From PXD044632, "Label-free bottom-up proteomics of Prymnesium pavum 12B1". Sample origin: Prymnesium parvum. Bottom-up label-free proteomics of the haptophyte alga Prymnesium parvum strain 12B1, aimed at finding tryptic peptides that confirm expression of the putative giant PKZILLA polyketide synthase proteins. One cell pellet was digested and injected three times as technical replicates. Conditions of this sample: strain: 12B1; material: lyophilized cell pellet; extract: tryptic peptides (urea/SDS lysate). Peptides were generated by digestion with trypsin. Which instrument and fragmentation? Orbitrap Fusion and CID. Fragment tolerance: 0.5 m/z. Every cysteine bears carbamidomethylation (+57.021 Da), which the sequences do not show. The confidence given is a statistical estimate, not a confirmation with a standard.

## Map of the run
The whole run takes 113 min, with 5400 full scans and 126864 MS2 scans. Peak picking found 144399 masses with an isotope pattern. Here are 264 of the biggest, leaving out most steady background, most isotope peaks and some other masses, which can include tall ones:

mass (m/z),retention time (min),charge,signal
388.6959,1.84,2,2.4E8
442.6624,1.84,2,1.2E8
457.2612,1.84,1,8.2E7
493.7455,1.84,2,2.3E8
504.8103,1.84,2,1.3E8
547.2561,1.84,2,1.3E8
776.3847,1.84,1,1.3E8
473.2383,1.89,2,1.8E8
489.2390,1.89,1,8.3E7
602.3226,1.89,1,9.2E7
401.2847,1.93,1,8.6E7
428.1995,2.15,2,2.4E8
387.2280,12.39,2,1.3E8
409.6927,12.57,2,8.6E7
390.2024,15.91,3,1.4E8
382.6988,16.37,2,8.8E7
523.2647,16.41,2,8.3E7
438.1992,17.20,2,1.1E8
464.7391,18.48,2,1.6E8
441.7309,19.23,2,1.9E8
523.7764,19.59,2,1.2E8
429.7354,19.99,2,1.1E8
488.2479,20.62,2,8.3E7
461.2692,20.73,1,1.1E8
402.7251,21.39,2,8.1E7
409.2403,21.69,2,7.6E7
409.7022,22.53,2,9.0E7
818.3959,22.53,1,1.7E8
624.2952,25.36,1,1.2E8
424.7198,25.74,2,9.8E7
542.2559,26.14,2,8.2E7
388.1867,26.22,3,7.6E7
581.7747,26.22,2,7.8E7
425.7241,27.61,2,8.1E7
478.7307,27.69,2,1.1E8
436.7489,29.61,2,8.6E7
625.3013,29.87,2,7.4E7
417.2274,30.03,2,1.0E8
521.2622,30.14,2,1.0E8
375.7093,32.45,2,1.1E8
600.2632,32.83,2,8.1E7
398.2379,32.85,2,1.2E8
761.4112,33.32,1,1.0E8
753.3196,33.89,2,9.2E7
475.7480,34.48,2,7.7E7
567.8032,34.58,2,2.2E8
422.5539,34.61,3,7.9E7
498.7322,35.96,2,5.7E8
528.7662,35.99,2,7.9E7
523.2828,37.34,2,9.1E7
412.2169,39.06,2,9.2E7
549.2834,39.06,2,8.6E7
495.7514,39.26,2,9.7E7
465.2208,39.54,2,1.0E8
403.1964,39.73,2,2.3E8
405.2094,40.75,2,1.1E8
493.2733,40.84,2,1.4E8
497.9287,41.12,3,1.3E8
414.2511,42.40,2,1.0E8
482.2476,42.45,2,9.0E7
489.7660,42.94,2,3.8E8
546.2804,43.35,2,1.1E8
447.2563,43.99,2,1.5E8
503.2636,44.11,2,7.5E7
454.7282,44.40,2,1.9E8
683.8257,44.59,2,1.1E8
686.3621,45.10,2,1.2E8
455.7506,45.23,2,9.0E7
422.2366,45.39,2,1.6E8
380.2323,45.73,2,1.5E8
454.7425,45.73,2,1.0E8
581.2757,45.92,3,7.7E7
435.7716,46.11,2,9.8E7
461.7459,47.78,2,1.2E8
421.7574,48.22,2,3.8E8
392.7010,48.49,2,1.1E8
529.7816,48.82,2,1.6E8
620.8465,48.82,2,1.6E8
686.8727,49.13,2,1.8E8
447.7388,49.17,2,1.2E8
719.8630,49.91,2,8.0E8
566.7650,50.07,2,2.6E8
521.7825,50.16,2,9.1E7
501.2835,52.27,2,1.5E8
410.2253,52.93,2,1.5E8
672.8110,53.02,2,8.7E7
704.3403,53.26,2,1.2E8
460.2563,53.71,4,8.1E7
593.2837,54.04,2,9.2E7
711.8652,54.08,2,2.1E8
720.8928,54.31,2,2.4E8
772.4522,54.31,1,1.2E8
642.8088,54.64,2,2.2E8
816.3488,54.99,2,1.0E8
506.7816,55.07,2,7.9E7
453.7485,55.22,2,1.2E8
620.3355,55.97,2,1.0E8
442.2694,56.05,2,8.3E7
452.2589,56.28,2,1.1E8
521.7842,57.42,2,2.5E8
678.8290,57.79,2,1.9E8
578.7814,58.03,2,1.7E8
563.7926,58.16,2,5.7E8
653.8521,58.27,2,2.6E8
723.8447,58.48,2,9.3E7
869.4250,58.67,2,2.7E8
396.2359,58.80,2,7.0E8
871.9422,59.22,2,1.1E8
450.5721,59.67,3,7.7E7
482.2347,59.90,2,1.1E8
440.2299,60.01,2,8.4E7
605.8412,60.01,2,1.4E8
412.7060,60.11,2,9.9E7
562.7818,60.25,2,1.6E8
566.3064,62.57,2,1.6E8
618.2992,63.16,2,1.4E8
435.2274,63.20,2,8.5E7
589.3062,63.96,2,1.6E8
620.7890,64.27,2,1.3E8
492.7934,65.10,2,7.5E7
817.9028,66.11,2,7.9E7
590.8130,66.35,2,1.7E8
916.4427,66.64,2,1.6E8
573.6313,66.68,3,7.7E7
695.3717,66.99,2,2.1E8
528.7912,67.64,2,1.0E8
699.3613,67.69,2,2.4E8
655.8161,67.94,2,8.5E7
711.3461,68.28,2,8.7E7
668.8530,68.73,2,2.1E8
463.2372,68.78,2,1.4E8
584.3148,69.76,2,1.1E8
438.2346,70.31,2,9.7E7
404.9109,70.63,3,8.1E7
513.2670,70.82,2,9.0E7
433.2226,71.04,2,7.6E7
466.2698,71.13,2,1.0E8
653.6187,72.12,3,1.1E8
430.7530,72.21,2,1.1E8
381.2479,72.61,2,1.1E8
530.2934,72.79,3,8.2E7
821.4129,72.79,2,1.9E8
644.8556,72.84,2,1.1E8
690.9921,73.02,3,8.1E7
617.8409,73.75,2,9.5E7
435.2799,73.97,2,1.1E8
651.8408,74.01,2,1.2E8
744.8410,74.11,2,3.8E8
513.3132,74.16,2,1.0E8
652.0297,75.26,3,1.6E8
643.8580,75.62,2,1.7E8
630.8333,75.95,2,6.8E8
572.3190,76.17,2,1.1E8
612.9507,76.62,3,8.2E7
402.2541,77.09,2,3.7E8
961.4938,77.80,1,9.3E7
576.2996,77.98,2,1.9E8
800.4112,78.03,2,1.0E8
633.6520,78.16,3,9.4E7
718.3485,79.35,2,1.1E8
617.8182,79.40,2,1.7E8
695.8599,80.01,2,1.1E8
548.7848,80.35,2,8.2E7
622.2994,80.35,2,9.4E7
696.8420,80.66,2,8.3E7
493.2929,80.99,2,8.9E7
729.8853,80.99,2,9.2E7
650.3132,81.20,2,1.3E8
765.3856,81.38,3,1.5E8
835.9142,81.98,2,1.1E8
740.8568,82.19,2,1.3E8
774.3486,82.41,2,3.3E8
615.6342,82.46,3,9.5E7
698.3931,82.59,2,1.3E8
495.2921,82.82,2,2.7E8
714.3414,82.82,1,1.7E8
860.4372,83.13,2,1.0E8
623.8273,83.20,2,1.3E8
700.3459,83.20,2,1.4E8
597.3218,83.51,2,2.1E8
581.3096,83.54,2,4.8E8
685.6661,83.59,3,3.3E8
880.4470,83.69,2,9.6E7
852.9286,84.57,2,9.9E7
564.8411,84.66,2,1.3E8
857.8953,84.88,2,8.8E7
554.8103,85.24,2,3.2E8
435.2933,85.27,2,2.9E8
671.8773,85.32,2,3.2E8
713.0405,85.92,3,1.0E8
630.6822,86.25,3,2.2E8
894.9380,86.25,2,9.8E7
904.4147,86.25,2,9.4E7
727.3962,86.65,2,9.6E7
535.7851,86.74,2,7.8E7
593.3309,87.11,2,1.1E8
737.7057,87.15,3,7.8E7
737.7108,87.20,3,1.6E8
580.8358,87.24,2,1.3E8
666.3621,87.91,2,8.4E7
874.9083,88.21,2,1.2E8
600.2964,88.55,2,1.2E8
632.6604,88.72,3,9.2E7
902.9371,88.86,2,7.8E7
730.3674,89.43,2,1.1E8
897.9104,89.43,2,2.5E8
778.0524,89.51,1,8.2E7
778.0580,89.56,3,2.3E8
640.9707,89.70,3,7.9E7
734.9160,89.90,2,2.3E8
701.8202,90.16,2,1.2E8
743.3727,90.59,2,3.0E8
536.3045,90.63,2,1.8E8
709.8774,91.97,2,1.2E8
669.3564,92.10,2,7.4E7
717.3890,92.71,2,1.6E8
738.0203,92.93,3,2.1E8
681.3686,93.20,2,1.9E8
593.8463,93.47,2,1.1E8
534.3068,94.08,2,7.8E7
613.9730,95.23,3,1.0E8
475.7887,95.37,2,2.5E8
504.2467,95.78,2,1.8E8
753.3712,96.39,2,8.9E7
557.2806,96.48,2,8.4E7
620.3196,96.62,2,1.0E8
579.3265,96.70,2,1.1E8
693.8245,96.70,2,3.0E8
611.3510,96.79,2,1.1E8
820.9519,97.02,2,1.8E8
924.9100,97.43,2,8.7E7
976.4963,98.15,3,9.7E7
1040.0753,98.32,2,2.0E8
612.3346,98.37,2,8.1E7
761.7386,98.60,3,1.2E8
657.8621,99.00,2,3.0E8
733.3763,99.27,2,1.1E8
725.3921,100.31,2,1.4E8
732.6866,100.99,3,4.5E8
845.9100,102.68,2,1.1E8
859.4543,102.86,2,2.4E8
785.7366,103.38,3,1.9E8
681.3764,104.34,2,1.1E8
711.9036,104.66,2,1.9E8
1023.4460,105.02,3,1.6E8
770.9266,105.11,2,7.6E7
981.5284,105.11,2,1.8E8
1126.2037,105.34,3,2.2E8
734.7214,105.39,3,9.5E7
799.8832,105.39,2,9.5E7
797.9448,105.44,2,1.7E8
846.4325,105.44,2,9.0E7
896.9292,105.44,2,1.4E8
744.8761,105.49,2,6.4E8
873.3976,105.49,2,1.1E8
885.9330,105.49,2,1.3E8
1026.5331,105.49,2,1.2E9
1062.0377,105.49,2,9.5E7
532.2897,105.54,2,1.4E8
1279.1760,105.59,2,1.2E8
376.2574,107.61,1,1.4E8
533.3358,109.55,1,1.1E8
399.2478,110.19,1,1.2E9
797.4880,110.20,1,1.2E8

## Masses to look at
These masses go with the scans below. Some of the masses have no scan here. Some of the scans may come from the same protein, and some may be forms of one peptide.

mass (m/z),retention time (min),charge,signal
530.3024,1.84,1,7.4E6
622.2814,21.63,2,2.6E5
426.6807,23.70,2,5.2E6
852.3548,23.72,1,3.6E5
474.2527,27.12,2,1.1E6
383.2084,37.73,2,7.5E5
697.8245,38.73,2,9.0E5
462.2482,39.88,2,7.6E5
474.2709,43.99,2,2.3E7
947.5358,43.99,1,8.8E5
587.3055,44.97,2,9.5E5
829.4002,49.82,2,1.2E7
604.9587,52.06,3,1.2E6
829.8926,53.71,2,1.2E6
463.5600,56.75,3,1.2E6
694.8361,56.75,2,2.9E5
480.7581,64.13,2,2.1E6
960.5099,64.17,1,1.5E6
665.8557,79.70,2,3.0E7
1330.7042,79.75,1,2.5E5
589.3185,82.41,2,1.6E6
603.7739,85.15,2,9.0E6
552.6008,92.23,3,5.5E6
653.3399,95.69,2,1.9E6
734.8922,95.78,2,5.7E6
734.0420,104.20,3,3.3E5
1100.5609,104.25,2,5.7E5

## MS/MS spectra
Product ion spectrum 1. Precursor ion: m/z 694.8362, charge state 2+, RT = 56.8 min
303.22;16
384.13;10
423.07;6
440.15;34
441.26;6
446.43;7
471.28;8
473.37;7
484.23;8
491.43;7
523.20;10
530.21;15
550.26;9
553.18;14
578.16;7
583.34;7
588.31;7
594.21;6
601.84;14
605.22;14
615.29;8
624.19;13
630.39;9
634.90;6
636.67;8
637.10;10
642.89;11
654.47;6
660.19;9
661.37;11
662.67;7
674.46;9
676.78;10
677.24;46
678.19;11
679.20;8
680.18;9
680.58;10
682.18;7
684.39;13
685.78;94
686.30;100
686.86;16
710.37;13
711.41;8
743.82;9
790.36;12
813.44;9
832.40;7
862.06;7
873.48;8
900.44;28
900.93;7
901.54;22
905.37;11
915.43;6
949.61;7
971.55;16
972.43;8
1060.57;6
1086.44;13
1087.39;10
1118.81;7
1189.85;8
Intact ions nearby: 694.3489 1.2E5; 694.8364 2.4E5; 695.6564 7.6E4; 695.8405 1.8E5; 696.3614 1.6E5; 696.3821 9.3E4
Interpreted peaks:
* 686.30 = precursor-18^2
* 440.15 = y_3
* 900.44 = y_7
* 303.22 = y_2
* 971.55 = y_8
* 553.18 = y_4
* 684.39 = y_5
* 1086.44 = b_10
* 1087.39 = b_10+i
* 813.44 = y_6
* 972.43 = y_8+i
* 471.28 = b_5-18
* 949.61 = b_9
* 423.07 = y_3-17
* 441.26 = y_3+i
Peptide: AAQFASEMLHQR
Estimated confidence: 99%
Next best: nothing close
Source protein: PPM-type phosphatase domain-containing protein (AB1Y20_021115, A0AB34JHV5)

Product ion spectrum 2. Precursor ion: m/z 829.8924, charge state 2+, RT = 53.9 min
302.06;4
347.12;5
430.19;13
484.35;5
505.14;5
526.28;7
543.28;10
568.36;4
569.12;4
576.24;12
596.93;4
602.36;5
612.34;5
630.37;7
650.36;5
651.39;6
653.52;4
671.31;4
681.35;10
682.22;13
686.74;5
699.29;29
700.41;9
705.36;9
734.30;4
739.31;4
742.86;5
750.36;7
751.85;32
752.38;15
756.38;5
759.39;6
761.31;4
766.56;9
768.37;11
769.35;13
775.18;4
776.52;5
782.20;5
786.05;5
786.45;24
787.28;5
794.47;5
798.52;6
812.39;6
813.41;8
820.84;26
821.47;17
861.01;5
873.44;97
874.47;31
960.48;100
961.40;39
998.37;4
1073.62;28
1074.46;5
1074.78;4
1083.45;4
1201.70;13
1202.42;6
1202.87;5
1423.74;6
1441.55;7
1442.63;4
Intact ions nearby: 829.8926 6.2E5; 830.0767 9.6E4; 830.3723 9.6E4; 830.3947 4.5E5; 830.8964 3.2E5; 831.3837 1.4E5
Interpreted peaks:
* 960.48 = y_10
* 873.44 = y_9
* 961.40 = y_10+i
* 751.85 = y_15^2
* 874.47 = y_9+i
* 699.29 = b_7
* 1073.62 = y_11
* 820.84 = precursor-18^2
* 786.45 = b_8
* 1201.70 = y_12
* 430.19 = a_5
* 682.22 = b_7-17
* 769.35 = b_8-17
* 576.24 = y_6
* 768.37 = b_8-18
* 681.35 = b_7-18
* 705.36 = y_7
* 700.41 = b_7+i
* 1441.55 = b_15
* 759.39 = y_8-17
* 1423.74 = b_15-18
* 787.28 = b_8+i
* 347.12 = y_3
* 505.14 = y_5
* 1074.46 = y_11+i
* 776.52 = y_8
* 569.12 = b_6-17
* 1442.63 = b_15+i
* 1083.45 = b_11
* 568.36 = b_6-18
* 671.31 = a_7
Peptide: GVN(deam)GEQLSPAEASAEAK
Estimated confidence: 90%
Next best: nothing close
Source protein: Uncharacterized protein (AB1Y20_005533, A0AB34J6U4)

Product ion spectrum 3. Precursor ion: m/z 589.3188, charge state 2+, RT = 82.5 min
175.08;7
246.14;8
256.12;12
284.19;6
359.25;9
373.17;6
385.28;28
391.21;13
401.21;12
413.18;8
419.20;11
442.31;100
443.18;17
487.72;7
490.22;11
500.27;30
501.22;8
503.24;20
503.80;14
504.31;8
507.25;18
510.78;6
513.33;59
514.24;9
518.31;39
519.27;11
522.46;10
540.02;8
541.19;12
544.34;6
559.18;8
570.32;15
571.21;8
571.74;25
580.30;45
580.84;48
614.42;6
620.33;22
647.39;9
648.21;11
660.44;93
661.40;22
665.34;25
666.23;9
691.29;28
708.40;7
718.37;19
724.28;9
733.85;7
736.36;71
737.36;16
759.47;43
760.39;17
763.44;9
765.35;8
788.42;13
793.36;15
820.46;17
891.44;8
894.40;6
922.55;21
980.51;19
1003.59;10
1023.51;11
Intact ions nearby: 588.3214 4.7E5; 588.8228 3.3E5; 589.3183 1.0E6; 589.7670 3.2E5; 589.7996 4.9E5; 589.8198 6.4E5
Interpreted peaks:
* 442.31 = y_4
* 660.44 = y_6
* 736.36 = b_7
* 513.33 = y_5
* 580.30 = precursor-18^2
* 759.47 = y_7
* 518.31 = b_5
* 500.27 = b_5-18
* 385.28 = y_3
* 665.34 = b_6
* 661.40 = y_6+i
* 922.55 = y_8
* 718.37 = b_7-18
* 760.39 = y_7+i
* 443.18 = y_4+i
* 737.36 = b_7+i
* 793.36 = b_8
* 391.21 = a_4
* 401.21 = b_4-18
* 256.12 = b_3
* 419.20 = b_4
* 1023.51 = y_9
* 519.27 = b_5+i
* 1003.59 = b_10
* 666.23 = b_6+i
* 647.39 = b_6-18
* 514.24 = y_5+i
* 501.22 = b_5-18+i
* 708.40 = a_7
* 175.08 = y_1
Peptide: GPTYVFAGPLR
Estimated confidence: 99%
Next best: nothing close
Source protein: IPT/TIG domain-containing protein (AB1Y20_017818, A0AB34JN64)

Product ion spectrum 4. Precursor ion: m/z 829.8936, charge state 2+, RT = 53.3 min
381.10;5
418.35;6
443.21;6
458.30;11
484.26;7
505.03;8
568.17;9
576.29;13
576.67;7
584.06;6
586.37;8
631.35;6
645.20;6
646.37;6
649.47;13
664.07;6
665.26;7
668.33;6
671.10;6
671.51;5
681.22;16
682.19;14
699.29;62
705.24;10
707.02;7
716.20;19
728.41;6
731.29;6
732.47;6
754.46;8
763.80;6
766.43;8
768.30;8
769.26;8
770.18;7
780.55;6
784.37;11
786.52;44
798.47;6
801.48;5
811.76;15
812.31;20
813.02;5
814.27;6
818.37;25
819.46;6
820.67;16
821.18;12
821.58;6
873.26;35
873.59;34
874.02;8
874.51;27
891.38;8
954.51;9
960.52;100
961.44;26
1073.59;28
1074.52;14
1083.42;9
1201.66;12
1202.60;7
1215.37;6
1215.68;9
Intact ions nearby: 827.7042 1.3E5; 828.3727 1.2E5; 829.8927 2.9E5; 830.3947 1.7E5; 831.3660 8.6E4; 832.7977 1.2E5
The same precursor as scan 2. The peaks in common include scan 2's b_8, b_11, y_6, y_7, y_9, y_10, y_11 and y_12.
Interpreted peaks:
* 960.52 = y_10
* 699.29 = b_7
* 786.52 = b_8
* 873.26 = y_9
* 1073.59 = y_11
* 961.44 = y_10+i
* 681.22 = b_7-18
* 1074.52 = y_11+i
* 576.29 = y_6
* 1201.66 = y_12
* 821.18 = precursor-18^2
* 458.30 = b_5
* 705.24 = y_7
* 1083.42 = b_11
* 568.17 = b_6-18
* 954.51 = b_10
* 769.26 = b_8-17
* 768.30 = b_8-18
* 586.37 = b_6
* 1202.60 = y_12+i
* 418.35 = y_4
* 801.48 = y_16^2
* 671.51 = a_7
Peptide: GVN(deam)GEQLSPAEASAEAK
Estimated confidence: 95%
Next best: nothing close
Source protein: Uncharacterized protein (AB1Y20_005533, A0AB34J6U4)

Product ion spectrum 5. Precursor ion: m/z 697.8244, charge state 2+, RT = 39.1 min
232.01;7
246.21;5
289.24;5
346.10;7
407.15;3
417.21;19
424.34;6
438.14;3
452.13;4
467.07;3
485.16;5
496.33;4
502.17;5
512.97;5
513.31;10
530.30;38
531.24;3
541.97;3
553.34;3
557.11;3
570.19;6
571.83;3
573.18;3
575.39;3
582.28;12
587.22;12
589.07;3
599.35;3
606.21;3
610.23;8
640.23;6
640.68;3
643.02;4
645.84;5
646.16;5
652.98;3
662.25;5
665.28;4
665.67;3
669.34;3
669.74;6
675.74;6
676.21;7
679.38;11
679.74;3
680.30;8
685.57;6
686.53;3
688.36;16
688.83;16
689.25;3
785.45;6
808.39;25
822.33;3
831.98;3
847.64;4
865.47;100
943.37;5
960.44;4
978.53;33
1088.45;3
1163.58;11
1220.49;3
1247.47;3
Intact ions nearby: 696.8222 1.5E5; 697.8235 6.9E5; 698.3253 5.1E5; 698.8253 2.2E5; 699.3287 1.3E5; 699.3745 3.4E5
Interpreted peaks:
* 865.47 = y_8
* 530.30 = b_5
* 978.53 = y_9
* 808.39 = y_7
* 417.21 = b_4
* 688.83 = precursor-18^2
* 582.28 = y_11^2
* 587.22 = b_6
* 1163.58 = y_11
* 513.31 = b_5-17
* 610.23 = y_5
* 232.01 = b_2
* 785.45 = b_8
* 570.19 = b_6-17
* 502.17 = a_5
* 943.37 = b_10
* 452.13 = y_3
* 960.44 = y_9-18
* 1220.49 = b_12
* 1088.45 = b_11-18
* 531.24 = b_5+i
* 553.34 = y_4
Peptide: ACGQIGPTGTYNR
Estimated confidence: 99%
Next best: nothing close
Source protein: IPT/TIG domain-containing protein (AB1Y20_017818, A0AB34JN64)

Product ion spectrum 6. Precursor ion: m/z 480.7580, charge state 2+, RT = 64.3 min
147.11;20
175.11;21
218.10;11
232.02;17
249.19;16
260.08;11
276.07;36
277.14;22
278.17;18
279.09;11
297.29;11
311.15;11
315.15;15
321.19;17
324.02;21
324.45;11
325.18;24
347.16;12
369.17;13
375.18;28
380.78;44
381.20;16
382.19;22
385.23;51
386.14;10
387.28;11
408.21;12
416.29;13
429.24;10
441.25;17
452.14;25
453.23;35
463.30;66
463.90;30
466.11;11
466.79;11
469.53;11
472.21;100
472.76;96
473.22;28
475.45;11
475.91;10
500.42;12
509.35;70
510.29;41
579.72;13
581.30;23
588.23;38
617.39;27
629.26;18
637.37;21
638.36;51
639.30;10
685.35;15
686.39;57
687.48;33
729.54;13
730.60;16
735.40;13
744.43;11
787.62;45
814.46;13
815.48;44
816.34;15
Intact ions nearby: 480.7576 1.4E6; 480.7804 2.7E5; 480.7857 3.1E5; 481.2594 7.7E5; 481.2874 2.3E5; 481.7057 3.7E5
Interpreted peaks:
* 509.35 = y_4
* 452.14 = b_4
* 324.02 = b_3
* 637.37 = y_5
* 147.11 = y_1
* 381.20 = y_3
* 814.46 = b_7
* 218.10 = y_2
Peptide: (pyro)-QLVQQYAK
Estimated confidence: 95%
Next best: nothing close
Source protein: Uncharacterized protein (AB1Y20_005533, A0AB34J6U4)

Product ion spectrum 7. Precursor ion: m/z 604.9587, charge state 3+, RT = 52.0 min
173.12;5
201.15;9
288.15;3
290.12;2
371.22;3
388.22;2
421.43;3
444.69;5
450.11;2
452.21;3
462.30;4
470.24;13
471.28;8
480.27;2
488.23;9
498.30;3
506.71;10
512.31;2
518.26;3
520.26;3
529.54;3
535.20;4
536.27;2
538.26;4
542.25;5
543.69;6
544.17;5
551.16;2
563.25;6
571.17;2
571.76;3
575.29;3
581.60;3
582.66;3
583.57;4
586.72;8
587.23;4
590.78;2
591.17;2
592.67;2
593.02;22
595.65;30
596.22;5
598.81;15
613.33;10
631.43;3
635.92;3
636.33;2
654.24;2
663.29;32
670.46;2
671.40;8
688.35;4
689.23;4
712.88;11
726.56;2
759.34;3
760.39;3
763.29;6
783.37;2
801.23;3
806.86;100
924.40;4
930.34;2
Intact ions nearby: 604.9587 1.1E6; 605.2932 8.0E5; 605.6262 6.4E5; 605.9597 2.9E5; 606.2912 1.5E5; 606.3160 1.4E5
Interpreted peaks:
* 806.86 = y_15^2
* 663.29 = y_12^2
* 598.81 = y_11^2
* 470.24 = b_5-18
* 712.88 = y_13^2
* 506.71 = y_9^2
* 488.23 = b_5
* 201.15 = b_2
* 563.25 = y_10^2
* 173.12 = a_2
* 688.35 = b_7
* 288.15 = b_3
* 371.22 = b_4-18
* 551.16 = y_5
* 480.27 = y_4
Peptide: SISTVEAIKEM(ox)GADM(ox)AK
Estimated confidence: 99%
Next best: nothing close
Source protein: Uncharacterized protein (AB1Y20_005533, A0AB34J6U4)

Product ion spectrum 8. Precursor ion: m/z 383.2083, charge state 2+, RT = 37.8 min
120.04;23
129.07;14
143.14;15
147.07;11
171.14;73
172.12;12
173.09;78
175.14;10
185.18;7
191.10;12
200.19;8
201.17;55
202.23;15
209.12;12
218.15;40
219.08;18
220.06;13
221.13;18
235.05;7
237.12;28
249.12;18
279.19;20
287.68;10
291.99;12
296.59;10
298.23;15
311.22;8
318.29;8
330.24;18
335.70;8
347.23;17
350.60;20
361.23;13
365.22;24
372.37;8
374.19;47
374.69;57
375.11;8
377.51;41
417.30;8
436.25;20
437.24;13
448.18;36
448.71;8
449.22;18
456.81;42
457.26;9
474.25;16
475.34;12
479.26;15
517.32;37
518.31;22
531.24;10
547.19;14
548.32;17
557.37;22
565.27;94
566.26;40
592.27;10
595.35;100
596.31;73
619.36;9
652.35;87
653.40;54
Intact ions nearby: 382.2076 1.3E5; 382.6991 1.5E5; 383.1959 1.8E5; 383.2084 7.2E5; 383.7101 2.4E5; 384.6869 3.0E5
Interpreted peaks:
* 595.35 = y_5
* 652.35 = y_6
* 171.14 = b_2
* 374.19 = precursor-18^2
* 218.15 = y_2
* 448.18 = y_4
* 120.04 = imm F
* 330.24 = y_3-17
* 347.23 = y_3
* 548.32 = b_5
* 298.23 = y_5^2
* 143.14 = a_2
* 147.07 = y_1
* 619.36 = b_6
* 318.29 = b_3
* 200.19 = y_2-18
Peptide: LGFTEAK
Estimated confidence: 99%
Next best: nothing close
Source protein: IPT/TIG domain-containing protein (AB1Y20_017818, A0AB34JN64)

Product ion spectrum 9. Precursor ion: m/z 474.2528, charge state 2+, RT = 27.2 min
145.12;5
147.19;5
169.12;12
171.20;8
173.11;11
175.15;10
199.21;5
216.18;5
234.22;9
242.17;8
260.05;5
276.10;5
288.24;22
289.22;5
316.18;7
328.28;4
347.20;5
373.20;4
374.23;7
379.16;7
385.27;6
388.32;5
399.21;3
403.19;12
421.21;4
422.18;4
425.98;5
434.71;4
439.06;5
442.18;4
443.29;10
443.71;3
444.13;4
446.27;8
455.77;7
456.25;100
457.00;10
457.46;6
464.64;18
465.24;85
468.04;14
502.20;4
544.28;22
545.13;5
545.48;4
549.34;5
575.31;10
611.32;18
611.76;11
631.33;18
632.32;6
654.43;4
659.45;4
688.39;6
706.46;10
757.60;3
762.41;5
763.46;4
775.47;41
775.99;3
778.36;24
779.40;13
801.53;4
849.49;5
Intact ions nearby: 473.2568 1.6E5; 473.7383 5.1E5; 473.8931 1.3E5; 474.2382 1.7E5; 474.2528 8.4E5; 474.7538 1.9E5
Interpreted peaks:
* 465.24 = precursor-18^2
* 775.47 = y_7
* 288.24 = y_5^2
* 173.11 = b_2
* 575.31 = y_5
* 242.17 = b_3-18
* 446.27 = y_4
* 688.39 = y_6
* 276.10 = y_2
* 147.19 = y_1
* 145.12 = a_2
* 260.05 = b_3
* 347.20 = y_3
* 373.20 = b_4
* 801.53 = b_8
* 654.43 = b_7-18
* 502.20 = b_5
Peptide: ATSIEVAEK
Estimated confidence: 99%
Next best: nothing close
Source protein: IPT/TIG domain-containing protein (AB1Y20_017818, A0AB34JN64)

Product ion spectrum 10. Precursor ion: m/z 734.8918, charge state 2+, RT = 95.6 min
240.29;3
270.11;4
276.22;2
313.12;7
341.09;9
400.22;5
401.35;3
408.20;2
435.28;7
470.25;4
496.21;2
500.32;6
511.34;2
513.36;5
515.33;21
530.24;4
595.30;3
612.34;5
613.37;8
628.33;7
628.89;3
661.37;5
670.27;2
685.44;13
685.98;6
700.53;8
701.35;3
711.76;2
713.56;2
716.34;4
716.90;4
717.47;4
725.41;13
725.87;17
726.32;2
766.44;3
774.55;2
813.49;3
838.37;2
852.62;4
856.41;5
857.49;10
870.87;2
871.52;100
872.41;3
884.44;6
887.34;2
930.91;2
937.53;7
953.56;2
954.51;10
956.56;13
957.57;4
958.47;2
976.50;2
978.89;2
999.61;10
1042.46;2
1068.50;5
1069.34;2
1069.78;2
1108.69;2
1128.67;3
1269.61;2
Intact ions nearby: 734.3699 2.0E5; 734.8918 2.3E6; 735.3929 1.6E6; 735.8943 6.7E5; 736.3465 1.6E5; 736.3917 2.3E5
Interpreted peaks:
* 871.52 = y_7
* 725.87 = precursor-18^2
* 999.61 = y_8
* 341.09 = b_4
* 313.12 = a_4
* 500.32 = y_8^2
* 661.37 = y_5
* 513.36 = y_4-17
* 1068.50 = b_10
* 470.25 = b_5
* 530.24 = y_4
* 270.11 = b_3
* 1128.67 = y_9
* 872.41 = y_7+i
* 628.89 = y_11^2
* 774.55 = y_6
* 1069.34 = b_10+i
Peptide: (pyro)-QTGAEKPLMEILR
Estimated confidence: 99%
Next best: nothing close
Source protein: Uncharacterized protein (AB1Y20_005533, A0AB34J6U4)

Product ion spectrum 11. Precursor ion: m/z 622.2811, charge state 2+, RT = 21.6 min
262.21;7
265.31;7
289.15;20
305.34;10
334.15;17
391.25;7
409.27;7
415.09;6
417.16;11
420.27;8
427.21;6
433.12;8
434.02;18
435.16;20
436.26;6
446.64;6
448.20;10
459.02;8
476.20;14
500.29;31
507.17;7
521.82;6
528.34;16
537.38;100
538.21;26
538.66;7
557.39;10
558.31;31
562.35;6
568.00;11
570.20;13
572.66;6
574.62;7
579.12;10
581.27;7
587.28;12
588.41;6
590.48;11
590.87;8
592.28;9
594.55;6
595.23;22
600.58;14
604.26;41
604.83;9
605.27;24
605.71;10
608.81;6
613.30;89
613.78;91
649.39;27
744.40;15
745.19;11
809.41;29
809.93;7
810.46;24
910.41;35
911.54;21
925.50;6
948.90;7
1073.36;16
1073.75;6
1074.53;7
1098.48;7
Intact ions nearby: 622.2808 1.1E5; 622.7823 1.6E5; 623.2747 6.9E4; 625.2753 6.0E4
Interpreted peaks:
* 537.38 = y_9^2
* 613.30 = precursor-18^2
* 910.41 = y_8
* 809.41 = y_7
* 649.39 = y_6
* 595.23 = b_5
* 911.54 = y_8+i
* 435.16 = b_4
* 334.15 = b_3
* 528.34 = y_9-18^2
* 1073.36 = y_9
* 417.16 = b_4-18
* 433.12 = y_4
* 436.26 = b_4+i
* 562.35 = y_5
* 572.66 = y_10^2
* 446.64 = y_8-18^2
Peptide: VAYTCSEQTGK
Estimated confidence: 99%
Next best: nothing close
Source protein: Calx-beta domain-containing protein (AB1Y20_019136, A0AB34JU55)

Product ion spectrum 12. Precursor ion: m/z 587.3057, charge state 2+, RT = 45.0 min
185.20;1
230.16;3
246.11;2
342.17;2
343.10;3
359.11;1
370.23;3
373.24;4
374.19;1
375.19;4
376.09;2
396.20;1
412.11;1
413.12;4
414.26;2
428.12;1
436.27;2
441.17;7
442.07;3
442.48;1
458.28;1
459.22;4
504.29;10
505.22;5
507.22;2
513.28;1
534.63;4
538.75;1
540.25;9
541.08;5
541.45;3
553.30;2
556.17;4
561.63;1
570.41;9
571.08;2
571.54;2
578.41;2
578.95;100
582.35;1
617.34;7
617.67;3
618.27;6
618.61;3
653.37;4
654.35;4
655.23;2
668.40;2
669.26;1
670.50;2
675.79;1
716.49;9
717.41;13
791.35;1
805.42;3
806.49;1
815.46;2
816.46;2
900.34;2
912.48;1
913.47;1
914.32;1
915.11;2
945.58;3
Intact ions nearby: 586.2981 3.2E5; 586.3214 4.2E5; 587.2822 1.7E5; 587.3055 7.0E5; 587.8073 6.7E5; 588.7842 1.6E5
Interpreted peaks:
* 504.29 = y_4
* 540.25 = b_5-17
* 716.49 = y_6
* 441.17 = b_4-17
* 617.34 = y_5
* 653.37 = b_6-17
* 375.19 = y_3
* 230.16 = b_2
* 670.50 = b_6
* 578.41 = precursor-18^2
* 342.17 = b_3-17
Peptide: QTEVVIEEAR
Estimated confidence: 99%
Next best: nothing close
Source protein: IPT/TIG domain-containing protein (AB1Y20_017818, A0AB34JN64)

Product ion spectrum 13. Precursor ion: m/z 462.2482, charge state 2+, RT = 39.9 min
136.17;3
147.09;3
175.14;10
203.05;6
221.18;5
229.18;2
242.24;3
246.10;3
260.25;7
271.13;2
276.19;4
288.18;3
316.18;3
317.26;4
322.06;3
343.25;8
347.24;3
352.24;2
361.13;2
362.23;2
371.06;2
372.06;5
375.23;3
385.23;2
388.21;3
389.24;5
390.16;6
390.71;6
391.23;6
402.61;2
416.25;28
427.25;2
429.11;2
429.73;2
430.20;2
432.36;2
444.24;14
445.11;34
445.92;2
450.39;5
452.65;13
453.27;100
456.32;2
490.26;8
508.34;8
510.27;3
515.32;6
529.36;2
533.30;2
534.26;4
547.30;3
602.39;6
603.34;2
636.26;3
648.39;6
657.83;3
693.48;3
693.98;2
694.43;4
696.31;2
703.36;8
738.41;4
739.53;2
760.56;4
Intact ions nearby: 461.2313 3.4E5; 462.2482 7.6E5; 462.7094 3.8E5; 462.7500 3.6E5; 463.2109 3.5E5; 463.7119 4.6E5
Interpreted peaks:
* 453.27 = precursor-18^2
* 416.25 = y_4
* 175.14 = y_1
* 490.26 = b_5-18
* 508.34 = b_5
* 343.25 = y_7-18^2
* 703.36 = y_7
* 391.23 = b_4-18
* 602.39 = y_6
* 203.05 = b_2-18
* 515.32 = y_5
* 221.18 = b_2
* 636.26 = b_7
* 288.18 = y_2
* 547.30 = b_6-18
* 603.34 = y_6+i
Peptide: YGTSVGAIR
Estimated confidence: 99%
Next best: nothing close
Source protein: Guanylate kinase-like domain-containing protein (AB1Y20_013021, A0AB34IK85)

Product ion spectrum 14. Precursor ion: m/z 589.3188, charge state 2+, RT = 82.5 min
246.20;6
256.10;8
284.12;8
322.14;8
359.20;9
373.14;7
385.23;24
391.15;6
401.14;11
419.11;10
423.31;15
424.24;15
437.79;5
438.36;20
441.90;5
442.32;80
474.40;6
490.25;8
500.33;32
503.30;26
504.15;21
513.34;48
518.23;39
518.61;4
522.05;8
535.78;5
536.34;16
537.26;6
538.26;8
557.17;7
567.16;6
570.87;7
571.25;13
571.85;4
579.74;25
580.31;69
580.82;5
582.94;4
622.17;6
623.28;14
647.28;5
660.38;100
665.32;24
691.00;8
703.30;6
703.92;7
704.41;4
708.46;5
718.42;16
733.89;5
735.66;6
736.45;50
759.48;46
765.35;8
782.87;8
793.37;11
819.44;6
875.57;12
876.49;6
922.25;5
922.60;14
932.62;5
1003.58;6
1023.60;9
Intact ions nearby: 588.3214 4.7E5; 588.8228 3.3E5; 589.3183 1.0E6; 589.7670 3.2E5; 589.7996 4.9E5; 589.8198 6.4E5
Same precursor as scan 3 and at about the same time. Shared peaks include that scan's b_10, y_3, y_4, y_5, y_6, y_7, y_8 and y_9.
Interpreted peaks:
* 660.38 = y_6
* 442.32 = y_4
* 580.31 = precursor-18^2
* 736.45 = b_7
* 513.34 = y_5
* 759.48 = y_7
* 518.23 = b_5
* 500.33 = b_5-18
* 503.30 = y_9-18^2
* 665.32 = b_6
* 385.23 = y_3
* 718.42 = b_7-18
* 922.60 = y_8
* 401.14 = b_4-18
* 793.37 = b_8
* 419.11 = b_4
* 1023.60 = y_9
* 256.10 = b_3
* 765.35 = a_8
* 490.25 = a_5
* 1003.58 = b_10
* 391.15 = a_4
* 647.28 = b_6-18
* 708.46 = a_7
Peptide: GPTYVFAGPLR
Estimated confidence: 99%
Next best: nothing close
Source protein: IPT/TIG domain-containing protein (AB1Y20_017818, A0AB34JN64)

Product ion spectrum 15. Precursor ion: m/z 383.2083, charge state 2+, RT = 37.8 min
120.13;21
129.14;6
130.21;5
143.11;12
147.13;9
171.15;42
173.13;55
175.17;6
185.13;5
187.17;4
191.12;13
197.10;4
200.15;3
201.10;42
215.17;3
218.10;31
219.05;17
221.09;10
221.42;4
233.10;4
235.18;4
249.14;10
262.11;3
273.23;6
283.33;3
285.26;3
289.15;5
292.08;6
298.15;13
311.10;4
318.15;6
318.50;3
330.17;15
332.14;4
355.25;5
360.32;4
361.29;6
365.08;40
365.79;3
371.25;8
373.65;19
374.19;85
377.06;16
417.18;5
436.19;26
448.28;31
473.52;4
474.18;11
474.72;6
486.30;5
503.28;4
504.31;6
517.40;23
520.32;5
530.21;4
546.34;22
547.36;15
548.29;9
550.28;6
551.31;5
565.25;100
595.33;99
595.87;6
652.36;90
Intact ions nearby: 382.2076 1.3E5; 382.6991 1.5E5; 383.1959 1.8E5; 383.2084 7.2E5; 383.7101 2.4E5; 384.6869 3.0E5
The same precursor as scan 8 and at about the same time. The peaks in common include scan 8's b_2, y_1, y_2, y_4, y_5, y_5^2 and y_6.
Interpreted peaks:
* 595.33 = y_5
* 652.36 = y_6
* 374.19 = precursor-18^2
* 171.15 = b_2
* 201.10 = y_2-17
* 448.28 = y_4
* 218.10 = y_2
* 120.13 = imm F
* 330.17 = y_3-17
* 298.15 = y_5^2
* 143.11 = a_2
* 147.13 = y_1
* 129.14 = y_1-18
* 520.32 = a_5
* 530.21 = b_5-18
* 200.15 = y_2-18
Peptide: LGFTEAK
Estimated confidence: 95%
Next best: nothing close
Source protein: IPT/TIG domain-containing protein (AB1Y20_017818, A0AB34JN64)

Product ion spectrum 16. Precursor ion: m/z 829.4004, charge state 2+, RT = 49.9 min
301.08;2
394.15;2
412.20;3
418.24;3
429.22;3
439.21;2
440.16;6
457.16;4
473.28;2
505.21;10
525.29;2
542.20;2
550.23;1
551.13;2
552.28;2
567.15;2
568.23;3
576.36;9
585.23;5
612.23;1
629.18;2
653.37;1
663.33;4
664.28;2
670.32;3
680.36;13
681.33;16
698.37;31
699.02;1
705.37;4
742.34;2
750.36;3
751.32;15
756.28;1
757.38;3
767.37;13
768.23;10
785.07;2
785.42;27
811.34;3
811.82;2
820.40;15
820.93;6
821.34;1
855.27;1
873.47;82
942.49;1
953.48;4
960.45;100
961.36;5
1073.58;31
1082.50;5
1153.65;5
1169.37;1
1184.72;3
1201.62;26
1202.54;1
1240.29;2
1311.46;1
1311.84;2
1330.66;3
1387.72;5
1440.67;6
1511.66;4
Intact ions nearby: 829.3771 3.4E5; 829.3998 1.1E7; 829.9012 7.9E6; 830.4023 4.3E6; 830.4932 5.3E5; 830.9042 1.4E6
Compared with scan 2, the neutral mass is about 0.98 Da lighter. The peaks in common include that scan's y_5, y_6, y_7, y_9, y_10, y_11 and y_12.
Interpreted peaks:
* 960.45 = y_10
* 873.47 = y_9
* 698.37 = b_7
* 1073.58 = y_11
* 785.42 = b_8
* 1201.62 = y_12
* 681.33 = b_7-17
* 820.40 = precursor-18^2
* 751.32 = y_15^2
* 680.36 = b_7-18
* 767.37 = b_8-18
* 505.21 = y_5
* 576.36 = y_6
* 1440.67 = b_15
* 440.16 = b_5-17
* 1153.65 = b_12
* 1082.50 = b_11
* 585.23 = b_6
* 961.36 = y_10+i
* 1387.72 = y_14
* 1511.66 = b_16
* 705.37 = y_7
* 953.48 = b_10
* 457.16 = b_5
* 418.24 = y_4
* 1330.66 = y_13
* 568.23 = b_6-17
* 429.22 = a_5
* 670.32 = a_7
* 1184.72 = y_12-17
* 757.38 = a_8
* 439.21 = b_5-18
* 942.49 = y_10-18
* 1202.54 = y_12+i
Peptide: GVNGEQLSPAEASAEAK
Estimated confidence: 99%
Next best: nothing close
Source protein: Uncharacterized protein (AB1Y20_005533, A0AB34J6U4)

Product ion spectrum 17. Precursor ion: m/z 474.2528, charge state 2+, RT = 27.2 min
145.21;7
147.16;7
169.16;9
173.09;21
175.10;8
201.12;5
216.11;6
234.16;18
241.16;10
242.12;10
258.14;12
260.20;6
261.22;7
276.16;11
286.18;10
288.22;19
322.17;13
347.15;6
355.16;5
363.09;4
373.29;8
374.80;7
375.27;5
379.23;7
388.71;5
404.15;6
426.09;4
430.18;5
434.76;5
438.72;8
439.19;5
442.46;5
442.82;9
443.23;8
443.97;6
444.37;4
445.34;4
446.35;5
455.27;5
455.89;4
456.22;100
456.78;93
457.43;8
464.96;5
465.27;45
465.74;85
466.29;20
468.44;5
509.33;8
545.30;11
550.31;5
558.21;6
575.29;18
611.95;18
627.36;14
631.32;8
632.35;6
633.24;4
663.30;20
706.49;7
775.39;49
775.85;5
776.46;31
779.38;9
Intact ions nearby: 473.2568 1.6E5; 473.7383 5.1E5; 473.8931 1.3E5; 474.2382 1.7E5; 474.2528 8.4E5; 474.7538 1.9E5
Same precursor as scan 9 and at about the same time. Recurring here: scan 9's b_4, y_1, y_2, y_3, y_4, y_5, y_5^2 and y_7.
Interpreted peaks:
* 465.74 = precursor-18^2
* 775.39 = y_7
* 173.09 = b_2
* 288.22 = y_5^2
* 575.29 = y_5
* 258.14 = y_2-18
* 276.16 = y_2
* 242.12 = b_3-18
* 438.72 = y_8^2
* 373.29 = b_4
* 147.16 = y_1
* 145.21 = a_2
* 347.15 = y_3
* 260.20 = b_3
* 446.35 = y_4
* 355.16 = b_4-18
Peptide: ATSIEVAEK
Estimated confidence: 99%
Next best: nothing close
Source protein: IPT/TIG domain-containing protein (AB1Y20_017818, A0AB34JN64)

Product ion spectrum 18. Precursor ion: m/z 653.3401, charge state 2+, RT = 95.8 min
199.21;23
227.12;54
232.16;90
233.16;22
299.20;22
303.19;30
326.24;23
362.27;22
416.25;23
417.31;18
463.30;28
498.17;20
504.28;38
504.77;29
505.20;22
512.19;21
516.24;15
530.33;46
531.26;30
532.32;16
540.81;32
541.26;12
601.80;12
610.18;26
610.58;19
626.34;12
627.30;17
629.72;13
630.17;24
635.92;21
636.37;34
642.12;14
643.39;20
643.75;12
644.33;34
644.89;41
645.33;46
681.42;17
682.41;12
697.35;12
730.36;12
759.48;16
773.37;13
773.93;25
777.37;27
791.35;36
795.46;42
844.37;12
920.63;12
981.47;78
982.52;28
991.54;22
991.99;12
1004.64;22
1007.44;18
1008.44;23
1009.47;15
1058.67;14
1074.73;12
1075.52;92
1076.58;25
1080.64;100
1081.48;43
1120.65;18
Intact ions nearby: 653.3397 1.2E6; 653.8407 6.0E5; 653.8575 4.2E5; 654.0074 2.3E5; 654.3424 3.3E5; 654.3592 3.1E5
Interpreted peaks:
* 232.16 = y_2
* 530.33 = y_5
* 644.33 = precursor-18^2
* 303.19 = y_3
* 416.25 = y_4
* 643.39 = y_6
* 498.17 = b_5-18
* 516.24 = b_5
* 1074.73 = b_10
* 626.34 = y_6-17
Peptide: SVEAEFLNIAGR
Estimated confidence: 99%
Next best: nothing close
Source protein: PPM-type phosphatase domain-containing protein (AB1Y20_021115, A0AB34JHV5)

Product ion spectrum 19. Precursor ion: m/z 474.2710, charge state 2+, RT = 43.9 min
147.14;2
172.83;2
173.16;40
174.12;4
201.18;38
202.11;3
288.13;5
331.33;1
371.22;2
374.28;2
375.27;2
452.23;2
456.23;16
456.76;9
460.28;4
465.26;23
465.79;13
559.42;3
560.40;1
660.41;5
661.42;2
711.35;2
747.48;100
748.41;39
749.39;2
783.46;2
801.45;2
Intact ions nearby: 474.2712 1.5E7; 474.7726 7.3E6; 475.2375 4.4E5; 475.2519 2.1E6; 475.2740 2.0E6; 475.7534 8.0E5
Compared with scan 7, the neutral mass is about 865.33 Da lighter. Recurring here: scan 7's b_2 and b_3. Moved by the same mass, divided by the ion's charge: that scan's y_15^2 to 374.28 (y_7^2 here).
Interpreted peaks:
* 747.48 = y_7
* 173.16 = a_2
* 748.41 = y_7+i
* 201.18 = b_2
* 465.26 = precursor-18^2
* 288.13 = b_3
* 559.42 = y_5
* 371.22 = b_4-18
* 374.28 = y_7^2
* 801.45 = b_8
* 147.14 = y_1
* 783.46 = b_8-18
* 331.33 = y_3
* 560.40 = y_5+i
Peptide: SISTVEAIK
Estimated confidence: 99%
Next best: nothing close
Source protein: Uncharacterized protein (AB1Y20_005533, A0AB34J6U4)

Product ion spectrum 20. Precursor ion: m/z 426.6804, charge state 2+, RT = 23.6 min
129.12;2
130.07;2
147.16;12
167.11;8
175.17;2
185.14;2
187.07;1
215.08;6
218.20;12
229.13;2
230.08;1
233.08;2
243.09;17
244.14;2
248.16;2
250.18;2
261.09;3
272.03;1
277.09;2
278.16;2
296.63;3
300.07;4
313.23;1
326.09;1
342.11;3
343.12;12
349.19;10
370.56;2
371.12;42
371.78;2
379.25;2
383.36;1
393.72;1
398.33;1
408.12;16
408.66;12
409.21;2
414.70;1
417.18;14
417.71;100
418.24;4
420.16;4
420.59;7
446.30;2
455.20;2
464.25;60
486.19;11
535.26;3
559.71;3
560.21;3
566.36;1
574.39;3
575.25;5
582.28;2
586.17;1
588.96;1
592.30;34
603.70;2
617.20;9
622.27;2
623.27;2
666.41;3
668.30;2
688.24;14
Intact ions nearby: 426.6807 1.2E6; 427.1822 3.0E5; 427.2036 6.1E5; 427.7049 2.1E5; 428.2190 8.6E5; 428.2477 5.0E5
Interpreted peaks:
* 417.71 = precursor-18^2
* 464.25 = y_4
* 371.12 = b_4-18
* 592.30 = y_6
* 243.09 = b_2-18
* 688.24 = b_7-18
* 218.20 = y_2
* 147.16 = y_1
* 486.19 = b_5-18
* 349.19 = y_3
* 617.20 = b_6-18
* 575.25 = y_6-17
* 300.07 = b_3-18
* 261.09 = b_2
* 296.63 = y_6^2
* 535.26 = y_5
* 574.39 = y_6-18
* 130.07 = y_1-17
Peptide: EMGADMAK
Estimated confidence: 99%
Next best: nothing close
Source protein: Uncharacterized protein (AB1Y20_005533, A0AB34J6U4)

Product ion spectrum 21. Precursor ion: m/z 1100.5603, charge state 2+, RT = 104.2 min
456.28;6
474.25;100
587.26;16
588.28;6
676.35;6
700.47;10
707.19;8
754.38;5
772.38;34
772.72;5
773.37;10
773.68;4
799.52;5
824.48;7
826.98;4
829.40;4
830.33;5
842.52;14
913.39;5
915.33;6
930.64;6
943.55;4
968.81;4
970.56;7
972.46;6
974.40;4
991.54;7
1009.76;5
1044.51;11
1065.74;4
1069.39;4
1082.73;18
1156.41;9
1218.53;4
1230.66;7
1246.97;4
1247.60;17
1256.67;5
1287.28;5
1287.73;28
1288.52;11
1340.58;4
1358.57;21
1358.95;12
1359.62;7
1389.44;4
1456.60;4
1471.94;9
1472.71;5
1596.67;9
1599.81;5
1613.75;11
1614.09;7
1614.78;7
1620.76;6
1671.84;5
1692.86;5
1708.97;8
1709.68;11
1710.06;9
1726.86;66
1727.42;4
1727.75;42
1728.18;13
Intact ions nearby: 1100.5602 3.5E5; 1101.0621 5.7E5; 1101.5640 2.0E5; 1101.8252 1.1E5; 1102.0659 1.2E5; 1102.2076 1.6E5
Interpreted peaks:
* 474.25 = y_4
* 1726.86 = b_16
* 1287.73 = y_11
* 1358.57 = y_12
* 587.26 = y_5
* 842.52 = b_8
* 1613.75 = b_15
* 1044.51 = y_9
* 700.47 = y_6
* 1156.41 = b_11
* 1596.67 = b_15-17
* 1471.94 = y_13
* 1708.97 = b_16-18
* 1230.66 = y_10
* 970.56 = b_10
* 824.48 = b_8-18
* 588.28 = y_5+i
* 456.28 = y_4-18
* 930.64 = y_8
* 1599.81 = y_14
* 829.40 = y_7
* 1340.58 = y_12-18
Peptide: VLTTDAQIAGWNTELLPSDR
Estimated confidence: 99%
Next best: nothing close
Source protein: IPT/TIG domain-containing protein (AB1Y20_017818, A0AB34JN64)

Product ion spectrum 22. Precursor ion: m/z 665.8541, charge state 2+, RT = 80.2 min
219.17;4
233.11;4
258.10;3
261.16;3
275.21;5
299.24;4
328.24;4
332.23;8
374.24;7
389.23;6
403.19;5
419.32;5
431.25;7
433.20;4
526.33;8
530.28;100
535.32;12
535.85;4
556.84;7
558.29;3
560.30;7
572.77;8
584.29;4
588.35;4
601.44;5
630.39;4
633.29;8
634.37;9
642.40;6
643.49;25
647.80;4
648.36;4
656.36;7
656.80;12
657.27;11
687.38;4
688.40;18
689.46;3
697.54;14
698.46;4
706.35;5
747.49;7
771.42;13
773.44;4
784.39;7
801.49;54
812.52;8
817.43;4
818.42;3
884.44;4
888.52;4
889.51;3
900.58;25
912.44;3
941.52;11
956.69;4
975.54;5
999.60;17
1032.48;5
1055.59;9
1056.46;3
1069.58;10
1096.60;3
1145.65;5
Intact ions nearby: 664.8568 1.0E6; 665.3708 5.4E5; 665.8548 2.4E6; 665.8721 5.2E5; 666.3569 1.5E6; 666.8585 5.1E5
Interpreted peaks:
* 530.28 = y_5
* 801.49 = b_7
* 900.58 = y_8
* 643.49 = y_6
* 688.40 = b_6
* 999.60 = y_9
* 771.42 = y_7
* 656.80 = precursor-18^2
* 332.23 = b_3
* 784.39 = b_7-17
* 560.30 = b_5
* 431.25 = b_4
* 556.84 = y_10^2
* 219.17 = b_2
* 773.44 = a_7
* 433.20 = y_4
* 689.46 = b_6+i
Peptide: FAIVEQLPGSNR
Estimated confidence: 99%
Next best: nothing close
Source protein: PPM-type phosphatase domain-containing protein (AB1Y20_021115, A0AB34JHV5)

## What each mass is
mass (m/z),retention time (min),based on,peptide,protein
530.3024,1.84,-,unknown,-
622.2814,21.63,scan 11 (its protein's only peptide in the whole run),VAYTCSEQTGK,Calx-beta domain-containing protein (A0AB34JU55) (rests on one peptide)
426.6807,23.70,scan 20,EMGADMAK,Uncharacterized protein (A0AB34J6U4)
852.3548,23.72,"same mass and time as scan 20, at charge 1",EMGADMAK,Uncharacterized protein (A0AB34J6U4)
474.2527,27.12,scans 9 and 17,ATSIEVAEK,IPT/TIG domain-containing protein (A0AB34JN64)
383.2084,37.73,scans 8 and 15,LGFTEAK,IPT/TIG domain-containing protein (A0AB34JN64)
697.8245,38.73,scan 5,ACGQIGPTGTYNR,IPT/TIG domain-containing protein (A0AB34JN64)
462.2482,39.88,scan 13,YGTSVGAIR,Guanylate kinase-like domain-containing protein (A0AB34IK85)
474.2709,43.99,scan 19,SISTVEAIK,Uncharacterized protein (A0AB34J6U4)
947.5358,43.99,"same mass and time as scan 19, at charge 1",SISTVEAIK,Uncharacterized protein (A0AB34J6U4)
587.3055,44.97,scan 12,QTEVVIEEAR,IPT/TIG domain-containing protein (A0AB34JN64)
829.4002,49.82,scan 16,GVNGEQLSPAEASAEAK,Uncharacterized protein (A0AB34J6U4)
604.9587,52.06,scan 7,SISTVEAIKEM(ox)GADM(ox)AK,Uncharacterized protein (A0AB34J6U4)
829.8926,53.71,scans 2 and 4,GVN(deam)GEQLSPAEASAEAK,Uncharacterized protein (A0AB34J6U4)
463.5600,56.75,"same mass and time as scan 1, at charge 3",AAQFASEMLHQR,PPM-type phosphatase domain-containing protein (A0AB34JHV5)
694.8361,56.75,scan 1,AAQFASEMLHQR,PPM-type phosphatase domain-containing protein (A0AB34JHV5)
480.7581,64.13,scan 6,(pyro)-QLVQQYAK,Uncharacterized protein (A0AB34J6U4)
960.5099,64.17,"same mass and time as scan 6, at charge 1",(pyro)-QLVQQYAK,Uncharacterized protein (A0AB34J6U4)
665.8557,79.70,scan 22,FAIVEQLPGSNR,PPM-type phosphatase domain-containing protein (A0AB34JHV5)
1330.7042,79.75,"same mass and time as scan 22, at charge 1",FAIVEQLPGSNR,PPM-type phosphatase domain-containing protein (A0AB34JHV5)
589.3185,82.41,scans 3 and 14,GPTYVFAGPLR,IPT/TIG domain-containing protein (A0AB34JN64)
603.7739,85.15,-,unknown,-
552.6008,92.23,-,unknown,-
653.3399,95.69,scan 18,SVEAEFLNIAGR,PPM-type phosphatase domain-containing protein (A0AB34JHV5)
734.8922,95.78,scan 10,(pyro)-QTGAEKPLMEILR,Uncharacterized protein (A0AB34J6U4)
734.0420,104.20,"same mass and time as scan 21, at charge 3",VLTTDAQIAGWNTELLPSDR,IPT/TIG domain-containing protein (A0AB34JN64)
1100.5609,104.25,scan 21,VLTTDAQIAGWNTELLPSDR,IPT/TIG domain-containing protein (A0AB34JN64)

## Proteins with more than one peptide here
- Scans 1, 18 and 22: 3 peptides of PPM-type phosphatase domain-containing protein (AB1Y20_021115, A0AB34JHV5). These scans cover residues 85-96, 111-122 and 144-155 of its 385 residues.
- Scans 2, 4, 6, 7, 10, 16, 19 and 20: 6 peptides of Uncharacterized protein (AB1Y20_005533, A0AB34J6U4). These scans cover residues 45-69, 147-159 and 248-264 of its 311 residues.
- Scans 3, 5, 8, 9, 12, 14, 15, 17 and 21: 6 peptides of IPT/TIG domain-containing protein (AB1Y20_017818, A0AB34JN64). These scans cover residues 3256-3275, 3480-3488, 3494-3503, 3799-3805, 4189-4201 and 4372-4382 of its 4402 residues.